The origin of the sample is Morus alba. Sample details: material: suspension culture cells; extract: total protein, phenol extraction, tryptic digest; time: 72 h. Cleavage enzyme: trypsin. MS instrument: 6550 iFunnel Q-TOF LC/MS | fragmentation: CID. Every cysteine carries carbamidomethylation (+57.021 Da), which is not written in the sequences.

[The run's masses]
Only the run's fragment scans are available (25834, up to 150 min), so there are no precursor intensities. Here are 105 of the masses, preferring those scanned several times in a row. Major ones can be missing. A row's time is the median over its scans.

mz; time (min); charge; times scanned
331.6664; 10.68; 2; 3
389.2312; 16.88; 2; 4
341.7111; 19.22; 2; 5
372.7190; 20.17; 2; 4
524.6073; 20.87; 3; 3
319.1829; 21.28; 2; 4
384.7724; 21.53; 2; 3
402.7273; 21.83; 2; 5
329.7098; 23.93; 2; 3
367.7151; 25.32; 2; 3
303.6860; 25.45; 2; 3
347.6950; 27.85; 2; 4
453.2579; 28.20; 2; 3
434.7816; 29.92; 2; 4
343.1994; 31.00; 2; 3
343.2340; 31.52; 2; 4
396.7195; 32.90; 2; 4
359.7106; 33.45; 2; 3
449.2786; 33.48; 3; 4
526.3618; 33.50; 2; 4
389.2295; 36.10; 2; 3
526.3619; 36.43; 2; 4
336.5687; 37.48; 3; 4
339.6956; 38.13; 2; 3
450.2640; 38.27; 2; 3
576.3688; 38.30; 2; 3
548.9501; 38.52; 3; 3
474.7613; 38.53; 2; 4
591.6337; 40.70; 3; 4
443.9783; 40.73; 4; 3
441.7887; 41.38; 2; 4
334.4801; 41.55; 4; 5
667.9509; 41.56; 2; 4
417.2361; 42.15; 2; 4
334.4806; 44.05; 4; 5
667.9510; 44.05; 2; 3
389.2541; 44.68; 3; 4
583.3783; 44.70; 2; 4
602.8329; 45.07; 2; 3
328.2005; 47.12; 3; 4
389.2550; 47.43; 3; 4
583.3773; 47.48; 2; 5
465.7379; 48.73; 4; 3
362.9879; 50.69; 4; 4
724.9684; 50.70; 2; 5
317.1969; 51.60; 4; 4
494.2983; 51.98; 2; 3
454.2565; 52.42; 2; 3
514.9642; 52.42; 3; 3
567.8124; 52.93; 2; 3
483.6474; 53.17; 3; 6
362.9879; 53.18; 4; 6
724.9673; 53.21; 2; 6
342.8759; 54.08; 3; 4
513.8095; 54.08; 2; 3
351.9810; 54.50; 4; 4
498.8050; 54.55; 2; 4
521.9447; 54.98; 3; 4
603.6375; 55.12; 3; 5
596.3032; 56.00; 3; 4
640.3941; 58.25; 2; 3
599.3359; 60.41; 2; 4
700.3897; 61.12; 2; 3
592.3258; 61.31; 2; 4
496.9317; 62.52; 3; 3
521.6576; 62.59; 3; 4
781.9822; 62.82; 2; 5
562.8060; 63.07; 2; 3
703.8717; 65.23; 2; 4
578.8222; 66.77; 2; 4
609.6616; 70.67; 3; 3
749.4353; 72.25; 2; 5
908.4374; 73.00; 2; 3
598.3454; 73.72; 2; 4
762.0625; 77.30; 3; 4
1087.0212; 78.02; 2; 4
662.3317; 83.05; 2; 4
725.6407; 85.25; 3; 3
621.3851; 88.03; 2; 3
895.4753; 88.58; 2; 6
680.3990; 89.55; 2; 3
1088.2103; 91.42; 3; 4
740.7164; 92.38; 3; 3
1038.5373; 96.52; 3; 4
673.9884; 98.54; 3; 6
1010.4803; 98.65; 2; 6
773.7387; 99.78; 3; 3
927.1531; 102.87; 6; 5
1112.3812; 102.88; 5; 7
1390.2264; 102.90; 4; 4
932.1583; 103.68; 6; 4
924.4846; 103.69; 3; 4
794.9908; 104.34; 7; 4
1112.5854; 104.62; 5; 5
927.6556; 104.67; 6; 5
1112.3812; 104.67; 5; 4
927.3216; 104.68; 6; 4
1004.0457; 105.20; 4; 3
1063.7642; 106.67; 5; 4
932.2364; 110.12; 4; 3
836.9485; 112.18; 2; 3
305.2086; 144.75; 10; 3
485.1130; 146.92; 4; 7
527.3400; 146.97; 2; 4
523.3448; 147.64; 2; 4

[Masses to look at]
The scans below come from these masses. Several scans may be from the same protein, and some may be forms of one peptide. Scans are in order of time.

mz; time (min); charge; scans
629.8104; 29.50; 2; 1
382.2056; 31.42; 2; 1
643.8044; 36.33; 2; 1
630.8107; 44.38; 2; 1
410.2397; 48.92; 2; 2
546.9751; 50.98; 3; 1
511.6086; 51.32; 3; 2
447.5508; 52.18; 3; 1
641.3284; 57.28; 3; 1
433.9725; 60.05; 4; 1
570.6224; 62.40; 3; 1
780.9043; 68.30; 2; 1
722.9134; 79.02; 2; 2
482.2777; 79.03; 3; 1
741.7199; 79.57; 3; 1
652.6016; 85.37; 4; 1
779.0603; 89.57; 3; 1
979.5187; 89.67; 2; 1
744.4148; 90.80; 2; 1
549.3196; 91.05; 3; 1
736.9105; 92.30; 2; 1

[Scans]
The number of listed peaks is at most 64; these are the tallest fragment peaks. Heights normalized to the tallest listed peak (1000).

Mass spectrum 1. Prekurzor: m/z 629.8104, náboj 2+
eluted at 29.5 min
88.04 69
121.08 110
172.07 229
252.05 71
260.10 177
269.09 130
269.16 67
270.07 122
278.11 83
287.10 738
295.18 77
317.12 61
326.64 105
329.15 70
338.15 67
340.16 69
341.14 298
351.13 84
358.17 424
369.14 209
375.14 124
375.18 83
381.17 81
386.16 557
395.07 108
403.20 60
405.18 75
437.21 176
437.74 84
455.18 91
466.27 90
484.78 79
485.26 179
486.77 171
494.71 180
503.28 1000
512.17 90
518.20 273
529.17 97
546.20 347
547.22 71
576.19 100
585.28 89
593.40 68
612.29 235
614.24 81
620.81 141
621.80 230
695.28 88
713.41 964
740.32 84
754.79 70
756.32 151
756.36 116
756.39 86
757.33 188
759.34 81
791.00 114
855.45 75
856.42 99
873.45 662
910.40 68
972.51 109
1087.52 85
Peak annotations: 503.28 y5, 713.41 y7, 873.45 y8, 972.51 y9, 486.77 y9²⁺, 1087.52 y10, 172.07 b2, 287.10 b3, 386.16 b4, 546.20 b5, 756.32 b7, 910.40 b9, 485.26 y5-H2O, 855.45 y8-H2O, 856.42 y8-NH3, 269.09 b3-H2O, 270.07 b3-NH3, 369.14 b4-NH3, 529.17 b5-NH3, 358.17 a4, 518.20 a5, 620.81 parent-H2O²⁺, 466.27 PIPGT internal, 88.04 D immonium
Best hit: GNDVCPIPGTTK (99%)
From: NADP-dependent oxidoreductase domain-containing protein (L484_022319, W9QJ44, Morus notabilis)

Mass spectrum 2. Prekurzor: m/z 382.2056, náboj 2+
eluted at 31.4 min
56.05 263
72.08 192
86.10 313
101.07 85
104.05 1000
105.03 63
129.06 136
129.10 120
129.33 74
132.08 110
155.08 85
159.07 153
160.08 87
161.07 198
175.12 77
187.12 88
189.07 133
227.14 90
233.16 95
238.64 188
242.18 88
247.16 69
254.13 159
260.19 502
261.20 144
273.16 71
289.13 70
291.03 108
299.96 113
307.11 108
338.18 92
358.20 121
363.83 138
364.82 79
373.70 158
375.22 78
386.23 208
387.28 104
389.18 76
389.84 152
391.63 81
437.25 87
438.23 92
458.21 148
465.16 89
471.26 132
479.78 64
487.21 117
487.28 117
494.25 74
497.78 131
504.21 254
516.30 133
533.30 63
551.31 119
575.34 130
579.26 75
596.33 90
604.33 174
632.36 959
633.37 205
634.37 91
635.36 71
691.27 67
Peak annotations: 260.19 y2, 375.22 y3, 575.34 y5, 632.36 y6, 189.07 b2, 389.18 b4, 504.21 b5, 129.10 y1-H2O, 86.10 L/I immonium, 104.05 M immonium
Best hit: MGSLDIK (80%)
From: Peroxidase (L484_013081, W9RCB0, Morus notabilis), if the peptide is right

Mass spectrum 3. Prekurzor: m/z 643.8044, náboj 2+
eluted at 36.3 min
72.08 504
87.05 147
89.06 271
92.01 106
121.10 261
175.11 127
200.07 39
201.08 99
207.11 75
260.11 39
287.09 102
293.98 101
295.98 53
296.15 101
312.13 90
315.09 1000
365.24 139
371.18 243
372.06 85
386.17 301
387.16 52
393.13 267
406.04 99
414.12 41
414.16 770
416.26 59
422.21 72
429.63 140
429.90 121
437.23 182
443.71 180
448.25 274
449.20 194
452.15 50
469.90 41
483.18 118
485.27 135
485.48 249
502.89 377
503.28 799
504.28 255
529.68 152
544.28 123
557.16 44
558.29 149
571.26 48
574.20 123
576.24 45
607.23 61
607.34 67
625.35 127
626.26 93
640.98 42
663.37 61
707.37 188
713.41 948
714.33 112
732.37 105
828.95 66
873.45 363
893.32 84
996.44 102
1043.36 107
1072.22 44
Peak annotations: 503.28 y5, 713.41 y7, 873.45 y8, 437.23 y8²⁺, 544.28 y10²⁺, 200.07 b2, 315.09 b3, 414.16 b4, 574.20 b5, 485.27 y5-H2O, 557.16 b5-NH3, 287.09 a3, 386.17 a4, 260.11 VC internal, 72.08 V immonium, 87.05 N immonium
Best hit: (fo)-GNDVCPIPGTTK (40%)
From: NADP-dependent oxidoreductase domain-containing protein (L484_022319, W9QJ44, Morus notabilis), if the peptide is right

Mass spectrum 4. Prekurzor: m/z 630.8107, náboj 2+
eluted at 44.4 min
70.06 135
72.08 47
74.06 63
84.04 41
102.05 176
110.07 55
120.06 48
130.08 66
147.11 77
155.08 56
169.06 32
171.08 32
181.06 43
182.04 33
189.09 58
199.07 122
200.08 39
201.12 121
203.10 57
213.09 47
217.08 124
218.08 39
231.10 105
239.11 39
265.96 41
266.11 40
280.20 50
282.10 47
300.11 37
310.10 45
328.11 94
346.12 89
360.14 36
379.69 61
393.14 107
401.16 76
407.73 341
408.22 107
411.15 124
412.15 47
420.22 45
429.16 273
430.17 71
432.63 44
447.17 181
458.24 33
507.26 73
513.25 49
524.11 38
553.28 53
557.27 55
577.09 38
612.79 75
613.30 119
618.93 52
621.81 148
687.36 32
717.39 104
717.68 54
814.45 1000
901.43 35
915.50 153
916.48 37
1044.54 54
Peak annotations: 147.11 y1, 420.22 y3, 507.26 y4, 717.39 y6, 814.45 y7, 407.73 y7²⁺, 915.50 y8, 1044.54 y9, 217.08 b2, 346.12 b3, 447.17 b4, 557.27 y10-H2O²⁺, 199.07 b2-H2O, 328.11 b3-H2O, 429.16 b4-H2O, 102.05 a1, 189.09 a2, 621.81 parent-H2O²⁺, 213.09 ET-H2O internal, 231.10 ET internal, 70.06 P immonium, 84.04 E-H2O immonium
Best hit: ESETPPLSSWK (99%)
From: NADP-dependent oxidoreductase domain-containing protein (L484_022319, W9QJ44, Morus notabilis)

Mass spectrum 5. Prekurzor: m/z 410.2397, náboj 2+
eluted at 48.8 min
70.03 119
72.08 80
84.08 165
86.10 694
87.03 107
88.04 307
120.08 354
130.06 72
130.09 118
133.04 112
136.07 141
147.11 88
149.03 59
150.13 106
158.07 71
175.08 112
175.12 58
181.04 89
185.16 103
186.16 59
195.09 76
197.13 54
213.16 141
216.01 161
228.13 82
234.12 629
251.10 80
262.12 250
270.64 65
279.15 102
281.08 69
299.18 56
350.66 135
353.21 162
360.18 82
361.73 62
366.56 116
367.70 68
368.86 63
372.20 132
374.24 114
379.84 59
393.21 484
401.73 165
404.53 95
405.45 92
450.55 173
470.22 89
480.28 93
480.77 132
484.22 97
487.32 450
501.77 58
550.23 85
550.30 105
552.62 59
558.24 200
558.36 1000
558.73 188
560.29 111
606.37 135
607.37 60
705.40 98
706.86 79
Peak annotations: 147.11 y1, 374.24 y3, 487.32 y4, 558.36 y5, 262.12 b2, 560.29 b5, 130.09 y1-NH3, 234.12 a2, 401.73 parent-NH3²⁺, 228.13 IN internal, 84.08 K-NH3 immonium, 86.10 L/I immonium, 120.08 F immonium
Best hit: NFAINLK (95%)
From: ATP-dependent 6-phosphofructokinase (PFK, W9RMC9, Morus notabilis)

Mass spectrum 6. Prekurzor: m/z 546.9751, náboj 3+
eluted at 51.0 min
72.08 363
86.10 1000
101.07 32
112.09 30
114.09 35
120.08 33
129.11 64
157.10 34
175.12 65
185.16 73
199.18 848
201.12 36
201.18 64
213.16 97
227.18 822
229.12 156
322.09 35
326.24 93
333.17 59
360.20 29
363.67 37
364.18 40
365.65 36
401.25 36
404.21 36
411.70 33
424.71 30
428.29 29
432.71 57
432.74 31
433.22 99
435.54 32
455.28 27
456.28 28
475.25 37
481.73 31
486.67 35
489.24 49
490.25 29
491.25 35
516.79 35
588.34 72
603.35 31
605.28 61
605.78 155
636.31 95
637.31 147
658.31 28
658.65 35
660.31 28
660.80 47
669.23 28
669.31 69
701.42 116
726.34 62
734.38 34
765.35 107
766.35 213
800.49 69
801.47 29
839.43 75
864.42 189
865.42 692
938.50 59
Peak annotations: 333.17 y3, 404.21 y4, 475.25 y5, 588.34 y6, 701.42 y7, 800.49 y8, 726.34 b7, 363.67 b7²⁺, 839.43 b8, 938.50 b9, 411.70 b8-NH3²⁺, 72.08 V immonium, 86.10 L/I immonium, 101.07 Q immonium
Best hit: KPAEDGQLVILAAGEK (90%)
From: Putative oxidoreductase (L484_027144, W9S144, Morus notabilis)

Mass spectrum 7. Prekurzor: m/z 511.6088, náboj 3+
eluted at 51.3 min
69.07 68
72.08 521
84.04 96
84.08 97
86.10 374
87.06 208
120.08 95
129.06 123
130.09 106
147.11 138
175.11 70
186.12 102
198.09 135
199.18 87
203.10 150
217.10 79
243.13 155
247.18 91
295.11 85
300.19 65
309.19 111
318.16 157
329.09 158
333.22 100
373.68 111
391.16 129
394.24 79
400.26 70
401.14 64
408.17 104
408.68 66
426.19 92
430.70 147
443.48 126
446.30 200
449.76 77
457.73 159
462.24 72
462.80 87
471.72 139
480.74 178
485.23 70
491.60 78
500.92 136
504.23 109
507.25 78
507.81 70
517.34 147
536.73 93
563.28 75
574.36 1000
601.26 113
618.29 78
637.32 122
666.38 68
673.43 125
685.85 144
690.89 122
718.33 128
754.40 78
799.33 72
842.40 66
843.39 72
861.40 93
Peak annotations: 147.11 y1, 333.22 y3, 446.30 y4, 517.34 y5, 574.36 y6, 673.43 y7, 394.24 y8²⁺, 243.13 b2, 618.29 b5, 130.09 y1-NH3, 637.32 y12-NH3²⁺, 601.26 b5-NH3, 391.16 ENF internal, 72.08 V immonium, 84.04 E-H2O immonium, 86.10 L/I immonium, 87.06 N immonium, 120.08 F immonium
Best hit: IENFNQNVGALSVK (99%)
From: NADP-dependent oxidoreductase domain-containing protein (L484_022319, W9QJ44, Morus notabilis)

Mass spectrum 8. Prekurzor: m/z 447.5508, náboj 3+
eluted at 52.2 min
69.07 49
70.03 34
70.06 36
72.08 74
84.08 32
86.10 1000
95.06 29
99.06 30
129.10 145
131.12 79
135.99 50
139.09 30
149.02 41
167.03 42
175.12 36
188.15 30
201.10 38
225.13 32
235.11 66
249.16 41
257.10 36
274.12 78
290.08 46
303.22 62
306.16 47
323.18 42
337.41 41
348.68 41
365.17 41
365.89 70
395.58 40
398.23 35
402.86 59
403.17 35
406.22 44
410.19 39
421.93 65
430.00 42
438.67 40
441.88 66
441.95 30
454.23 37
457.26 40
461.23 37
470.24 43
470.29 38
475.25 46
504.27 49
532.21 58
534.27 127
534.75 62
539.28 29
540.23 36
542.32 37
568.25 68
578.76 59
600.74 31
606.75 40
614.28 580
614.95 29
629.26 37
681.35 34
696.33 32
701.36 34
Peak annotations: 175.12 y1, 306.16 y2, 568.25 y4, 348.68 y5²⁺, 534.27 y8²⁺, 614.28 y9²⁺, 403.17 b3, 532.21 b4, 461.23 y7-NH3²⁺, 441.88 parent-NH3³⁺, 290.08 CE internal, 86.10 L/I immonium
Best hit: ICEELKDFMR (99%)
From: dihydropyrimidine dehydrogenase (NADP(+)) (L484_019329, W9RAZ6, Morus notabilis)

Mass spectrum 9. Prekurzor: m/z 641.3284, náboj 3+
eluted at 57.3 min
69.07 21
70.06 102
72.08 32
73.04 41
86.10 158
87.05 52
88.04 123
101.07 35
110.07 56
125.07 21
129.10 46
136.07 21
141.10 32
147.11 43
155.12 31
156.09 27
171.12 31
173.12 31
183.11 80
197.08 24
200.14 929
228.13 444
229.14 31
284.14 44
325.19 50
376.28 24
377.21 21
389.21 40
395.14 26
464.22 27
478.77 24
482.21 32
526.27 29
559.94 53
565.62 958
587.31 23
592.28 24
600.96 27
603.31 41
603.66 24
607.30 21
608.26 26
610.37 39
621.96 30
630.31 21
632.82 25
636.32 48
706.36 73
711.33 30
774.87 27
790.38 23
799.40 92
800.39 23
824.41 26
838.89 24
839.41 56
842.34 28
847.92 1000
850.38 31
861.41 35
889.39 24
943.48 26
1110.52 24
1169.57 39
Peak annotations: 147.11 y1, 389.21 y3, 526.27 y4, 632.82 y10²⁺, 706.36 y11²⁺, 799.40 y12²⁺, 847.92 y13²⁺, 565.62 y13³⁺, 603.31 y14³⁺, 228.13 b2, 325.19 b3, 824.41 b13²⁺, 790.38 y12-H2O²⁺, 839.41 y13-NH3²⁺, 200.14 a2, 70.06 P immonium, 86.10 L/I immonium, 110.07 H immonium
Best hit: NLPWFRPENLEHNQK (99%)
From: NADP-dependent oxidoreductase domain-containing protein (L484_022319, W9QJ44, Morus notabilis)

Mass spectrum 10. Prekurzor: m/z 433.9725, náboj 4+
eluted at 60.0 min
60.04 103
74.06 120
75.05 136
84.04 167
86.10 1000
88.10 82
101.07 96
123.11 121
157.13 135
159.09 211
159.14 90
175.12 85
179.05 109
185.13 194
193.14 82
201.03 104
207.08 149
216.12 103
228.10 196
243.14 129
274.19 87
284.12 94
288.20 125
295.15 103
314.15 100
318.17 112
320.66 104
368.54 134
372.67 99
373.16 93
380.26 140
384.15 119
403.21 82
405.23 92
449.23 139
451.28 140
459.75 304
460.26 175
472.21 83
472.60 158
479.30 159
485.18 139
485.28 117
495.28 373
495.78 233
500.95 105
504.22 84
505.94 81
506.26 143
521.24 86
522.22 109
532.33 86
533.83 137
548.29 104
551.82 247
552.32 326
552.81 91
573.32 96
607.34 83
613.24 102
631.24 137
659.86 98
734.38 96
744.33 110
Peak annotations: 175.12 y1, 449.23 y3, 548.29 y4, 734.38 y5, 403.21 y6²⁺, 459.75 y7²⁺, 495.28 y8²⁺, 551.82 y9²⁺, 505.94 y13³⁺, 631.24 b6, 744.33 b7, 295.15 y2-NH3, 607.34 y10-NH3²⁺, 485.18 b5-H2O, 613.24 b6-H2O, 60.04 S immonium, 74.06 T immonium, 84.04 Q-NH3 immonium, 86.10 L/I immonium, 101.07 Q immonium, 159.09 W immonium, 552.32 y9²⁺+i
Best hit: GCTPSQLALAWVHHR (99%)
From: NADP-dependent oxidoreductase domain-containing protein (L484_022319, W9QJ44, Morus notabilis)

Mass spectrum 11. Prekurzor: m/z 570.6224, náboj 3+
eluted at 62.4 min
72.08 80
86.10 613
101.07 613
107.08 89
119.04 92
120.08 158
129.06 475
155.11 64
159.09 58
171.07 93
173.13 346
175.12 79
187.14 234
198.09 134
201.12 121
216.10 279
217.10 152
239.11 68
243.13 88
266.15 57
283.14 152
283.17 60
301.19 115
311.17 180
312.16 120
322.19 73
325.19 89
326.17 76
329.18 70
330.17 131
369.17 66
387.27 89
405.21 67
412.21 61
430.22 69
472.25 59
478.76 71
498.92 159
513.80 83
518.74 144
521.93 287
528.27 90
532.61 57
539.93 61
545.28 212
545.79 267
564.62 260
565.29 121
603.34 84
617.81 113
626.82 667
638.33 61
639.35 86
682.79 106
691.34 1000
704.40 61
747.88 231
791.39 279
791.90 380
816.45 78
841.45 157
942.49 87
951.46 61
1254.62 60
Peak annotations: 175.12 y1, 387.27 y3, 603.34 y5, 841.45 y7, 942.49 y8, 545.28 y9²⁺, 626.82 y10²⁺, 691.34 y11²⁺, 747.88 y12²⁺, 498.92 y12³⁺, 791.39 y13²⁺, 129.06 b2, 216.10 b3, 329.18 b4, 412.21 y7-H2O²⁺, 617.81 y10-H2O²⁺, 198.09 b3-H2O, 311.17 b4-H2O, 101.07 a2, 301.19 a4, 564.62 parent-H2O³⁺, 173.13 SL-CO internal, 201.12 SL internal, 243.13 LE internal, 330.17 SLE internal, 72.08 V immonium, 86.10 L/I immonium, 120.08 F immonium, 545.79 y9²⁺+i
Best hit: GASLEYFTTHTDLVR (99%)
From: dihydropyrimidine dehydrogenase (NADP(+)) (L484_019329, W9RAZ6, Morus notabilis)

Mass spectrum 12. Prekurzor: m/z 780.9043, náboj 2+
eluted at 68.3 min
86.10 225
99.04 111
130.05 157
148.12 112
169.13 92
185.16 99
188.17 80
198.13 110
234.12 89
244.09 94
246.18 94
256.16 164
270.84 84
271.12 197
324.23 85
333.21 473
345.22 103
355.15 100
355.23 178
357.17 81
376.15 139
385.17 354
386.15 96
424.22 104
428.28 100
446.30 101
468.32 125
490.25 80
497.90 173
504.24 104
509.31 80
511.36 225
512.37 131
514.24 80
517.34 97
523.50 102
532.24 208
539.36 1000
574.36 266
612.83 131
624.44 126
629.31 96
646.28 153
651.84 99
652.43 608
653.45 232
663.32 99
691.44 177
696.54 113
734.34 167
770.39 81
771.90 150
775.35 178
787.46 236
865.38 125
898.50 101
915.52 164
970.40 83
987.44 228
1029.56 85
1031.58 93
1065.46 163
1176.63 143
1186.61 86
Against scan 7, the neutral mass is about 27.99 Da heavier. Shared peaks include scan 7's y3, y4, y5 and y6. Moved by the same mass: scan 7's b2 to 271.12, b5 to 646.28.
Peak annotations: 246.18 y2, 333.21 y3, 446.30 y4, 517.34 y5, 574.36 y6, 787.46 y8, 915.52 y9, 1029.56 y10, 1176.63 y11, 271.12 b2, 385.17 b3, 532.24 b4, 646.28 b5, 987.44 b8, 428.28 y4-H2O, 898.50 y9-NH3, 514.24 b4-H2O, 357.17 a3, 771.90 parent-H2O²⁺, 86.10 L/I immonium
Best hit: (fo)-IENFNQNVGALSVK (90%)
From: NADP-dependent oxidoreductase domain-containing protein (L484_022319, W9QJ44, Morus notabilis)

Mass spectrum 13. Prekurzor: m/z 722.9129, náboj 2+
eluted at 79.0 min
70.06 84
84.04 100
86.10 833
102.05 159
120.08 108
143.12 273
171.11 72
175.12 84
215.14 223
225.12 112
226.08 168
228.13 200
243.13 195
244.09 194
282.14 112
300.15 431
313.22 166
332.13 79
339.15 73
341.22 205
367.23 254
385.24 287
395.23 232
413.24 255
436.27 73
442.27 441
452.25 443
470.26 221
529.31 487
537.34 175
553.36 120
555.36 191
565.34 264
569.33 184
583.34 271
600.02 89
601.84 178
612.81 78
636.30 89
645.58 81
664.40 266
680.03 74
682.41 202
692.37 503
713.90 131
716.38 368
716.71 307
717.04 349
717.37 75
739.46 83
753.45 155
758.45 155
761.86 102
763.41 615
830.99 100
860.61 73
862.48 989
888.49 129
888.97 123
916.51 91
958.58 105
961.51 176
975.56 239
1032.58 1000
Peak annotations: 175.12 y1, 442.27 y4, 529.31 y5, 692.37 y6, 763.41 y7, 862.48 y8, 975.56 y9, 1032.58 y10, 601.84 y12²⁺, 243.13 b2, 300.15 b3, 413.24 b4, 470.26 b5, 583.34 b6, 682.41 b7, 753.45 b8, 916.51 b9, 225.12 b2-H2O, 282.14 b3-H2O, 395.23 b4-H2O, 452.25 b5-H2O, 565.34 b6-H2O, 664.40 b7-H2O, 215.14 a2, 385.24 a4, 713.90 parent-H2O²⁺, 341.22 LGIG internal, 84.04 E-H2O immonium, 86.10 L/I immonium
Best hit: ELGIGIVAYSPLGR (99%)
From: NADP-dependent oxidoreductase domain-containing protein (L484_022319, W9QJ44, Morus notabilis)

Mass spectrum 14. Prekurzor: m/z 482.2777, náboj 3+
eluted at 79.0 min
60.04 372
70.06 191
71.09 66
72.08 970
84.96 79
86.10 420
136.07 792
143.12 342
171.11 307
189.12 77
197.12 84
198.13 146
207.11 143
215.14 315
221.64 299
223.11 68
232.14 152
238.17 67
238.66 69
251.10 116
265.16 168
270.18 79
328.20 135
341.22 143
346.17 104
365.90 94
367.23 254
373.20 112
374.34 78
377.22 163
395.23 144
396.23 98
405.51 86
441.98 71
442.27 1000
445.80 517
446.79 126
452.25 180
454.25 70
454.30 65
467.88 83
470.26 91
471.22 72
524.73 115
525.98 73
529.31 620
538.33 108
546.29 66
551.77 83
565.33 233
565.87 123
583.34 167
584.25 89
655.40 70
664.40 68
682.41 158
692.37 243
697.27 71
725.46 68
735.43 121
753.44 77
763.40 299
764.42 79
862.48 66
The same neutral mass as scan 13, in a different charge state and at about the same time. Recurring here: scan 13's b6, b7, b8, y4, y5, y6, y7 and y8.
Peak annotations: 232.14 y2, 442.27 y4, 221.64 y4²⁺, 529.31 y5, 265.16 y5²⁺, 692.37 y6, 763.40 y7, 862.48 y8, 470.26 b5, 583.34 b6, 682.41 b7, 753.44 b8, 373.20 y7-H2O²⁺, 395.23 b4-H2O, 452.25 b5-H2O, 565.33 b6-H2O, 664.40 b7-H2O, 735.43 b8-H2O, 215.14 a2, 725.46 a8, 270.18 GIV internal, 341.22 LGIG internal, 60.04 S immonium, 70.06 P immonium, 72.08 V immonium, 86.10 L/I immonium, 136.07 Y immonium
Best hit: ELGIGIVAYSPLGR (99%)
From: NADP-dependent oxidoreductase domain-containing protein (L484_022319, W9QJ44, Morus notabilis)

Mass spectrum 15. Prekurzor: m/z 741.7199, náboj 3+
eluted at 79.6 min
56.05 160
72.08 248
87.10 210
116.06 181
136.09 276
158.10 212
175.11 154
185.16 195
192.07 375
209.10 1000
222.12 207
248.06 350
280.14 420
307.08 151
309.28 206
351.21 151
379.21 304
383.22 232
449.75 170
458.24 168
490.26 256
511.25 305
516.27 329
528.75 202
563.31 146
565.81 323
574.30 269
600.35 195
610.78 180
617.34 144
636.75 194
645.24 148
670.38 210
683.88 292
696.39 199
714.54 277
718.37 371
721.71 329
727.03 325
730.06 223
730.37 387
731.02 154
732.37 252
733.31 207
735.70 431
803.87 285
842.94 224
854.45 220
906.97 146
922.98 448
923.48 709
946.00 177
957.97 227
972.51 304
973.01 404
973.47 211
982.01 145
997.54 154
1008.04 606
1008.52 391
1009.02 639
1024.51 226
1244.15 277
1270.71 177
Peak annotations: 854.45 y14²⁺, 922.98 y15²⁺, 972.51 y16²⁺, 1008.04 y17²⁺, 209.10 b2, 280.14 b3, 379.21 b4, 516.27 b5, 449.75 b9²⁺, 997.54 b10, 563.31 b11²⁺, 351.21 a4, 735.70 parent-H2O³⁺, 72.08 V immonium, 923.48 y15²⁺+i, 973.01 y16²⁺+i
Best hit: AHAVHPITAVQLEWSLWAR plus a potassium ion in place of a proton (+37.956 Da), site not determined (40%)
From: NADP-dependent oxidoreductase domain-containing protein (L484_022319, W9QJ44, Morus notabilis), if the peptide is right

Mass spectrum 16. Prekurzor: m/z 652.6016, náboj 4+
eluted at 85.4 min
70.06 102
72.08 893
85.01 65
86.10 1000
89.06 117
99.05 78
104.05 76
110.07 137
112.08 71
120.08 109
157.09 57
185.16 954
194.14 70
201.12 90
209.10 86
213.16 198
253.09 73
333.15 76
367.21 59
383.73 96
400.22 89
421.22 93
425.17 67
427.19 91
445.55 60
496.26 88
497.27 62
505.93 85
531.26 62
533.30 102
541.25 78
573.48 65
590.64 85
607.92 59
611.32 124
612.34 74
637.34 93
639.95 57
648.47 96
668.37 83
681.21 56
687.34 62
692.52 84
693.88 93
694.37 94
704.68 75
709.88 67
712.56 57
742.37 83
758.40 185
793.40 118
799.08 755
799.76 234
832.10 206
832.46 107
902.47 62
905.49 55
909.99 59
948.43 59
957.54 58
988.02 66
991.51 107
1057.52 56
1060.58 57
Peak annotations: 948.43 y8, 531.26 y9²⁺, 637.34 y11²⁺, 693.88 y12²⁺, 758.40 y13²⁺, 505.93 y13³⁺, 988.02 y18²⁺, 704.68 y19³⁺, 742.37 y20³⁺, 799.08 y22³⁺, 832.10 y23³⁺, 213.16 b2, 497.27 b10²⁺, 611.32 b12²⁺, 185.16 a2, 253.09 HD internal, 333.15 GFQ internal, 72.08 V immonium, 86.10 L/I immonium, 110.07 H immonium, 120.08 F immonium
Best hit: LVGLLHDTGSVEIVILCHGFQATK (90%)
From: Serine aminopeptidase S33 domain-containing protein (L484_027291, W9R611, Morus notabilis)

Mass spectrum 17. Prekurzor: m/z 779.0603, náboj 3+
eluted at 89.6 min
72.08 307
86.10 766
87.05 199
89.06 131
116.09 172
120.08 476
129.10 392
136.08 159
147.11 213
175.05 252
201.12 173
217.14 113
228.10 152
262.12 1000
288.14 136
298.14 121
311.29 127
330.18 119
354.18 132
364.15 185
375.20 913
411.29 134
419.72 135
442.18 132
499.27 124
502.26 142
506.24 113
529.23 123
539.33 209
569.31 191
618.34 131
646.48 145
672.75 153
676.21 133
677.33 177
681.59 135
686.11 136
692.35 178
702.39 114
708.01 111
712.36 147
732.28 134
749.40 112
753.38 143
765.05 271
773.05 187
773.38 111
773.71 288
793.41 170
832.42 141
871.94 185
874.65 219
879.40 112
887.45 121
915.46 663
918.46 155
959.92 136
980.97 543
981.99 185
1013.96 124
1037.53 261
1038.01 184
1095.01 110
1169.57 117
Peak annotations: 147.11 y1, 749.40 y14²⁺, 871.94 y17²⁺, 915.46 y18²⁺, 980.97 y19²⁺, 1037.53 y20²⁺, 262.12 b2, 375.20 b3, 506.24 b4, 129.10 y1-H2O, 773.05 parent-H2O³⁺, 773.38 parent-NH3³⁺, 201.12 IS internal, 86.10 L/I immonium, 120.08 F immonium, 773.71 parent-NH3³⁺+i
Best hit: FNIMSGTSMSCPHISGLAALLK (90%)
From: Subtilisin-like protease (L484_027403, W9R6D5, Morus notabilis)

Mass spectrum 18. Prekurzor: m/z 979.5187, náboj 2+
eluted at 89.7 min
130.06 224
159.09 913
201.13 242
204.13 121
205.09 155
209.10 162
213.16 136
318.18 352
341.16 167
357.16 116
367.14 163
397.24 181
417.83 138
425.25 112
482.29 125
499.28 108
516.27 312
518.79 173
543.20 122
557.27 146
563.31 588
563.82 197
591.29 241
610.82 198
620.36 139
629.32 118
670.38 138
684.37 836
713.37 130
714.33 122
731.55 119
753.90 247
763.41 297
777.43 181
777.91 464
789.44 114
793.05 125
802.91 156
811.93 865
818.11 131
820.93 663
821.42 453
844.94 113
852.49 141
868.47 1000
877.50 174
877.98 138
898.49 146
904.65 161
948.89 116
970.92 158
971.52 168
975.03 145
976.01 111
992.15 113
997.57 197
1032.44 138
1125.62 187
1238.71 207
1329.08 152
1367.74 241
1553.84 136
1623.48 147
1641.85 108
Peak annotations: 205.09 y1, 318.18 y2, 591.29 y4, 209.10 b2, 516.27 b5, 898.49 b9, 997.57 b10, 499.28 b10²⁺, 1125.62 b11, 563.31 b11²⁺, 1238.71 b12, 1367.74 b13, 684.37 b13²⁺, 1553.84 b14, 820.93 b15²⁺, 811.93 b15-H2O²⁺, 868.47 b16-H2O²⁺, 557.27 QLEW internal, 159.09 W immonium
Best hit: AHAVHPITAVQLEWSLW (99%)
From: NADP-dependent oxidoreductase domain-containing protein (L484_022319, W9QJ44, Morus notabilis)

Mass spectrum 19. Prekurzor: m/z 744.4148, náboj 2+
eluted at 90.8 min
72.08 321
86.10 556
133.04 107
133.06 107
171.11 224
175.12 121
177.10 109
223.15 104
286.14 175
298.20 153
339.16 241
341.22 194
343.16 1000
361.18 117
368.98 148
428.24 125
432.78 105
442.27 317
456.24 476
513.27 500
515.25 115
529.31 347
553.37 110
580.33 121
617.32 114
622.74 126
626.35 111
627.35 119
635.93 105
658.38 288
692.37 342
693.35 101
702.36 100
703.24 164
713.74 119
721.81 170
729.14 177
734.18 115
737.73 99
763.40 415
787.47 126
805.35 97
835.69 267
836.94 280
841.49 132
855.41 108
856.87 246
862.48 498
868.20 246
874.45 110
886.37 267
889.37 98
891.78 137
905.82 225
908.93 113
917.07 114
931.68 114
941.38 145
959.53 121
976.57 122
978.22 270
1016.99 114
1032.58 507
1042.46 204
Against scan 14, this peptide measures about 43.00 Da heavier. Recurring here: scan 14's y4, y5, y6, y7 and y8. Shifted by that mass: scan 14's b5 to 513.27, b6 to 626.35.
Peak annotations: 175.12 y1, 442.27 y4, 529.31 y5, 692.37 y6, 763.40 y7, 862.48 y8, 1032.58 y10, 658.38 y13²⁺, 286.14 b2, 343.16 b3, 456.24 b4, 513.27 b5, 626.35 b6, 959.53 b9, 171.11 LG internal, 341.22 LGIG internal, 72.08 V immonium, 86.10 L/I immonium
Best hit: (carb)-ELGIGIVAYSPLGR (90%)
From: NADP-dependent oxidoreductase domain-containing protein (L484_022319, W9QJ44, Morus notabilis)

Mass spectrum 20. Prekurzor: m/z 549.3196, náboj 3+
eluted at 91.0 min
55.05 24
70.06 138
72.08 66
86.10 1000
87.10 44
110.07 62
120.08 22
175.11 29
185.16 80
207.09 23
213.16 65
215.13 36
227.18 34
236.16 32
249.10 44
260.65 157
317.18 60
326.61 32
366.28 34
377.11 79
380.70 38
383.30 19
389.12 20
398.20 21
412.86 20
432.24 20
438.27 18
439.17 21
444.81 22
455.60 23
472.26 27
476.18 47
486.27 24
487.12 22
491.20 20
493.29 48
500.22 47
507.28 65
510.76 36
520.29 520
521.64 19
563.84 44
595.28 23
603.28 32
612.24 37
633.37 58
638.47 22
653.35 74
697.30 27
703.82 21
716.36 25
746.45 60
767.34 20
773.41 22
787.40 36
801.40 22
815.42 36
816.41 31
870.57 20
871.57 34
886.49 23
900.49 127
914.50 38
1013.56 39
Peak annotations: 520.29 y4, 260.65 y4²⁺, 633.37 y5, 746.45 y6, 213.16 b2, 787.40 b7, 900.49 b8, 1013.56 b9, 185.16 a2, 227.18 LL internal, 377.11 CSE internal, 476.18 VCSE internal, 70.06 P immonium, 72.08 V immonium, 86.10 L/I immonium, 87.10 L/I immonium+i
Best hit: VLVVCSELLIPTFR (40%)

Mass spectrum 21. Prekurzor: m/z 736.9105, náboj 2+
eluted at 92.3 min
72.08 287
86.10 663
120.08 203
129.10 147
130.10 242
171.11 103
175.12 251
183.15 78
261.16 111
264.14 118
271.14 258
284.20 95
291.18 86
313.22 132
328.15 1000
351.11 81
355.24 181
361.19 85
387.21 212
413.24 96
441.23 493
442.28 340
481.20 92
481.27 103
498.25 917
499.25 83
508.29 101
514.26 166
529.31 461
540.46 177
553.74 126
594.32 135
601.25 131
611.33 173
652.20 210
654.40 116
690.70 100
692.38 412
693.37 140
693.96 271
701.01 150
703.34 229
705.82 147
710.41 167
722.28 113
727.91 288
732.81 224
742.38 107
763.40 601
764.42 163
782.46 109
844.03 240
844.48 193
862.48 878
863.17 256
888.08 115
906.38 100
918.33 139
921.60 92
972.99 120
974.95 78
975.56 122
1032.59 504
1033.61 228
Compared with scan 14, this peptide measures about 28.00 Da heavier. Recurring here: scan 14's y4, y5, y6, y7 and y8. Shifted by that mass: scan 14's b5 to 498.25, b6 to 611.33, b7 to 710.41.
Peak annotations: 175.12 y1, 442.28 y4, 529.31 y5, 692.38 y6, 763.40 y7, 862.48 y8, 975.56 y9, 1032.59 y10, 328.15 b3, 441.23 b4, 498.25 b5, 611.33 b6, 710.41 b7, 844.48 y8-H2O, 508.29 y10-NH3²⁺, 413.24 a4, 727.91 parent-H2O²⁺, 171.11 LG internal, 72.08 V immonium, 86.10 L/I immonium
Best hit: (fo)-ELGIGIVAYSPLGR (90%)
From: NADP-dependent oxidoreductase domain-containing protein (L484_022319, W9QJ44, Morus notabilis)

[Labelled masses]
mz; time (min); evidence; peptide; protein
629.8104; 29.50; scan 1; GNDVCPIPGTTK; NADP-dependent oxidoreductase domain-containing protein (W9QJ44)
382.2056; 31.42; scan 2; MGSLDIK (uncertain); Peroxidase (W9RCB0), if the peptide is right
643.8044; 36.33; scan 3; (fo)-GNDVCPIPGTTK (only a guess); NADP-dependent oxidoreductase domain-containing protein (W9QJ44), if the peptide is right
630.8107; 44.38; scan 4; ESETPPLSSWK; NADP-dependent oxidoreductase domain-containing protein (W9QJ44)
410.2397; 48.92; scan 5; NFAINLK; PFK
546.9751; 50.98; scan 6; KPAEDGQLVILAAGEK; Putative oxidoreductase (W9S144)
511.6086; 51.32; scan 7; IENFNQNVGALSVK; NADP-dependent oxidoreductase domain-containing protein (W9QJ44)
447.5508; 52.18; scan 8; ICEELKDFMR; dihydropyrimidine dehydrogenase (NADP(+)) (W9RAZ6)
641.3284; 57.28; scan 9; NLPWFRPENLEHNQK; NADP-dependent oxidoreductase domain-containing protein (W9QJ44)
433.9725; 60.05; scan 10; GCTPSQLALAWVHHR; NADP-dependent oxidoreductase domain-containing protein (W9QJ44)
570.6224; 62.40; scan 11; GASLEYFTTHTDLVR; dihydropyrimidine dehydrogenase (NADP(+)) (W9RAZ6)
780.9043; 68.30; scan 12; (fo)-IENFNQNVGALSVK; NADP-dependent oxidoreductase domain-containing protein (W9QJ44)
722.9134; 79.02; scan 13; ELGIGIVAYSPLGR; NADP-dependent oxidoreductase domain-containing protein (W9QJ44)
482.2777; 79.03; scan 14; ELGIGIVAYSPLGR; NADP-dependent oxidoreductase domain-containing protein (W9QJ44)
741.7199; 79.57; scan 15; AHAVHPITAVQLEWSLWAR, carrying a potassium ion in place of a proton (+37.956 Da) at an undetermined site (only a guess); NADP-dependent oxidoreductase domain-containing protein (W9QJ44), if the peptide is right
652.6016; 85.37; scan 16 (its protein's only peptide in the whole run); LVGLLHDTGSVEIVILCHGFQATK; Serine aminopeptidase S33 domain-containing protein (W9R611) (rests on one peptide)
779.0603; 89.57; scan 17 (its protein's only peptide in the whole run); FNIMSGTSMSCPHISGLAALLK; Subtilisin-like protease (W9R6D5) (rests on one peptide)
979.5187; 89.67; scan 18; AHAVHPITAVQLEWSLW; NADP-dependent oxidoreductase domain-containing protein (W9QJ44)
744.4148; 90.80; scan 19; (carb)-ELGIGIVAYSPLGR; NADP-dependent oxidoreductase domain-containing protein (W9QJ44)
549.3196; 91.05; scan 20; VLVVCSELLIPTFR (only a guess); -
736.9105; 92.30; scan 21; (fo)-ELGIGIVAYSPLGR; NADP-dependent oxidoreductase domain-containing protein (W9QJ44)

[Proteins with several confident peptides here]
- Scans 1, 4, 7, 9, 10, 12, 13, 14, 18, 19 and 21: 7 peptides of NADP-dependent oxidoreductase domain-containing protein (L484_022319, W9QJ44, Morus notabilis). These scans cover residues 171-187, 201-214, 235-249, 262-302 and 332-342 of its 344 residues. Scans 3 and 15 may belong here too.
- Scans 8 and 11: 2 peptides of dihydropyrimidine dehydrogenase (NADP(+)) (L484_019329, W9RAZ6, Morus notabilis). These scans cover residues 351-360 and 372-386 of its 423 residues.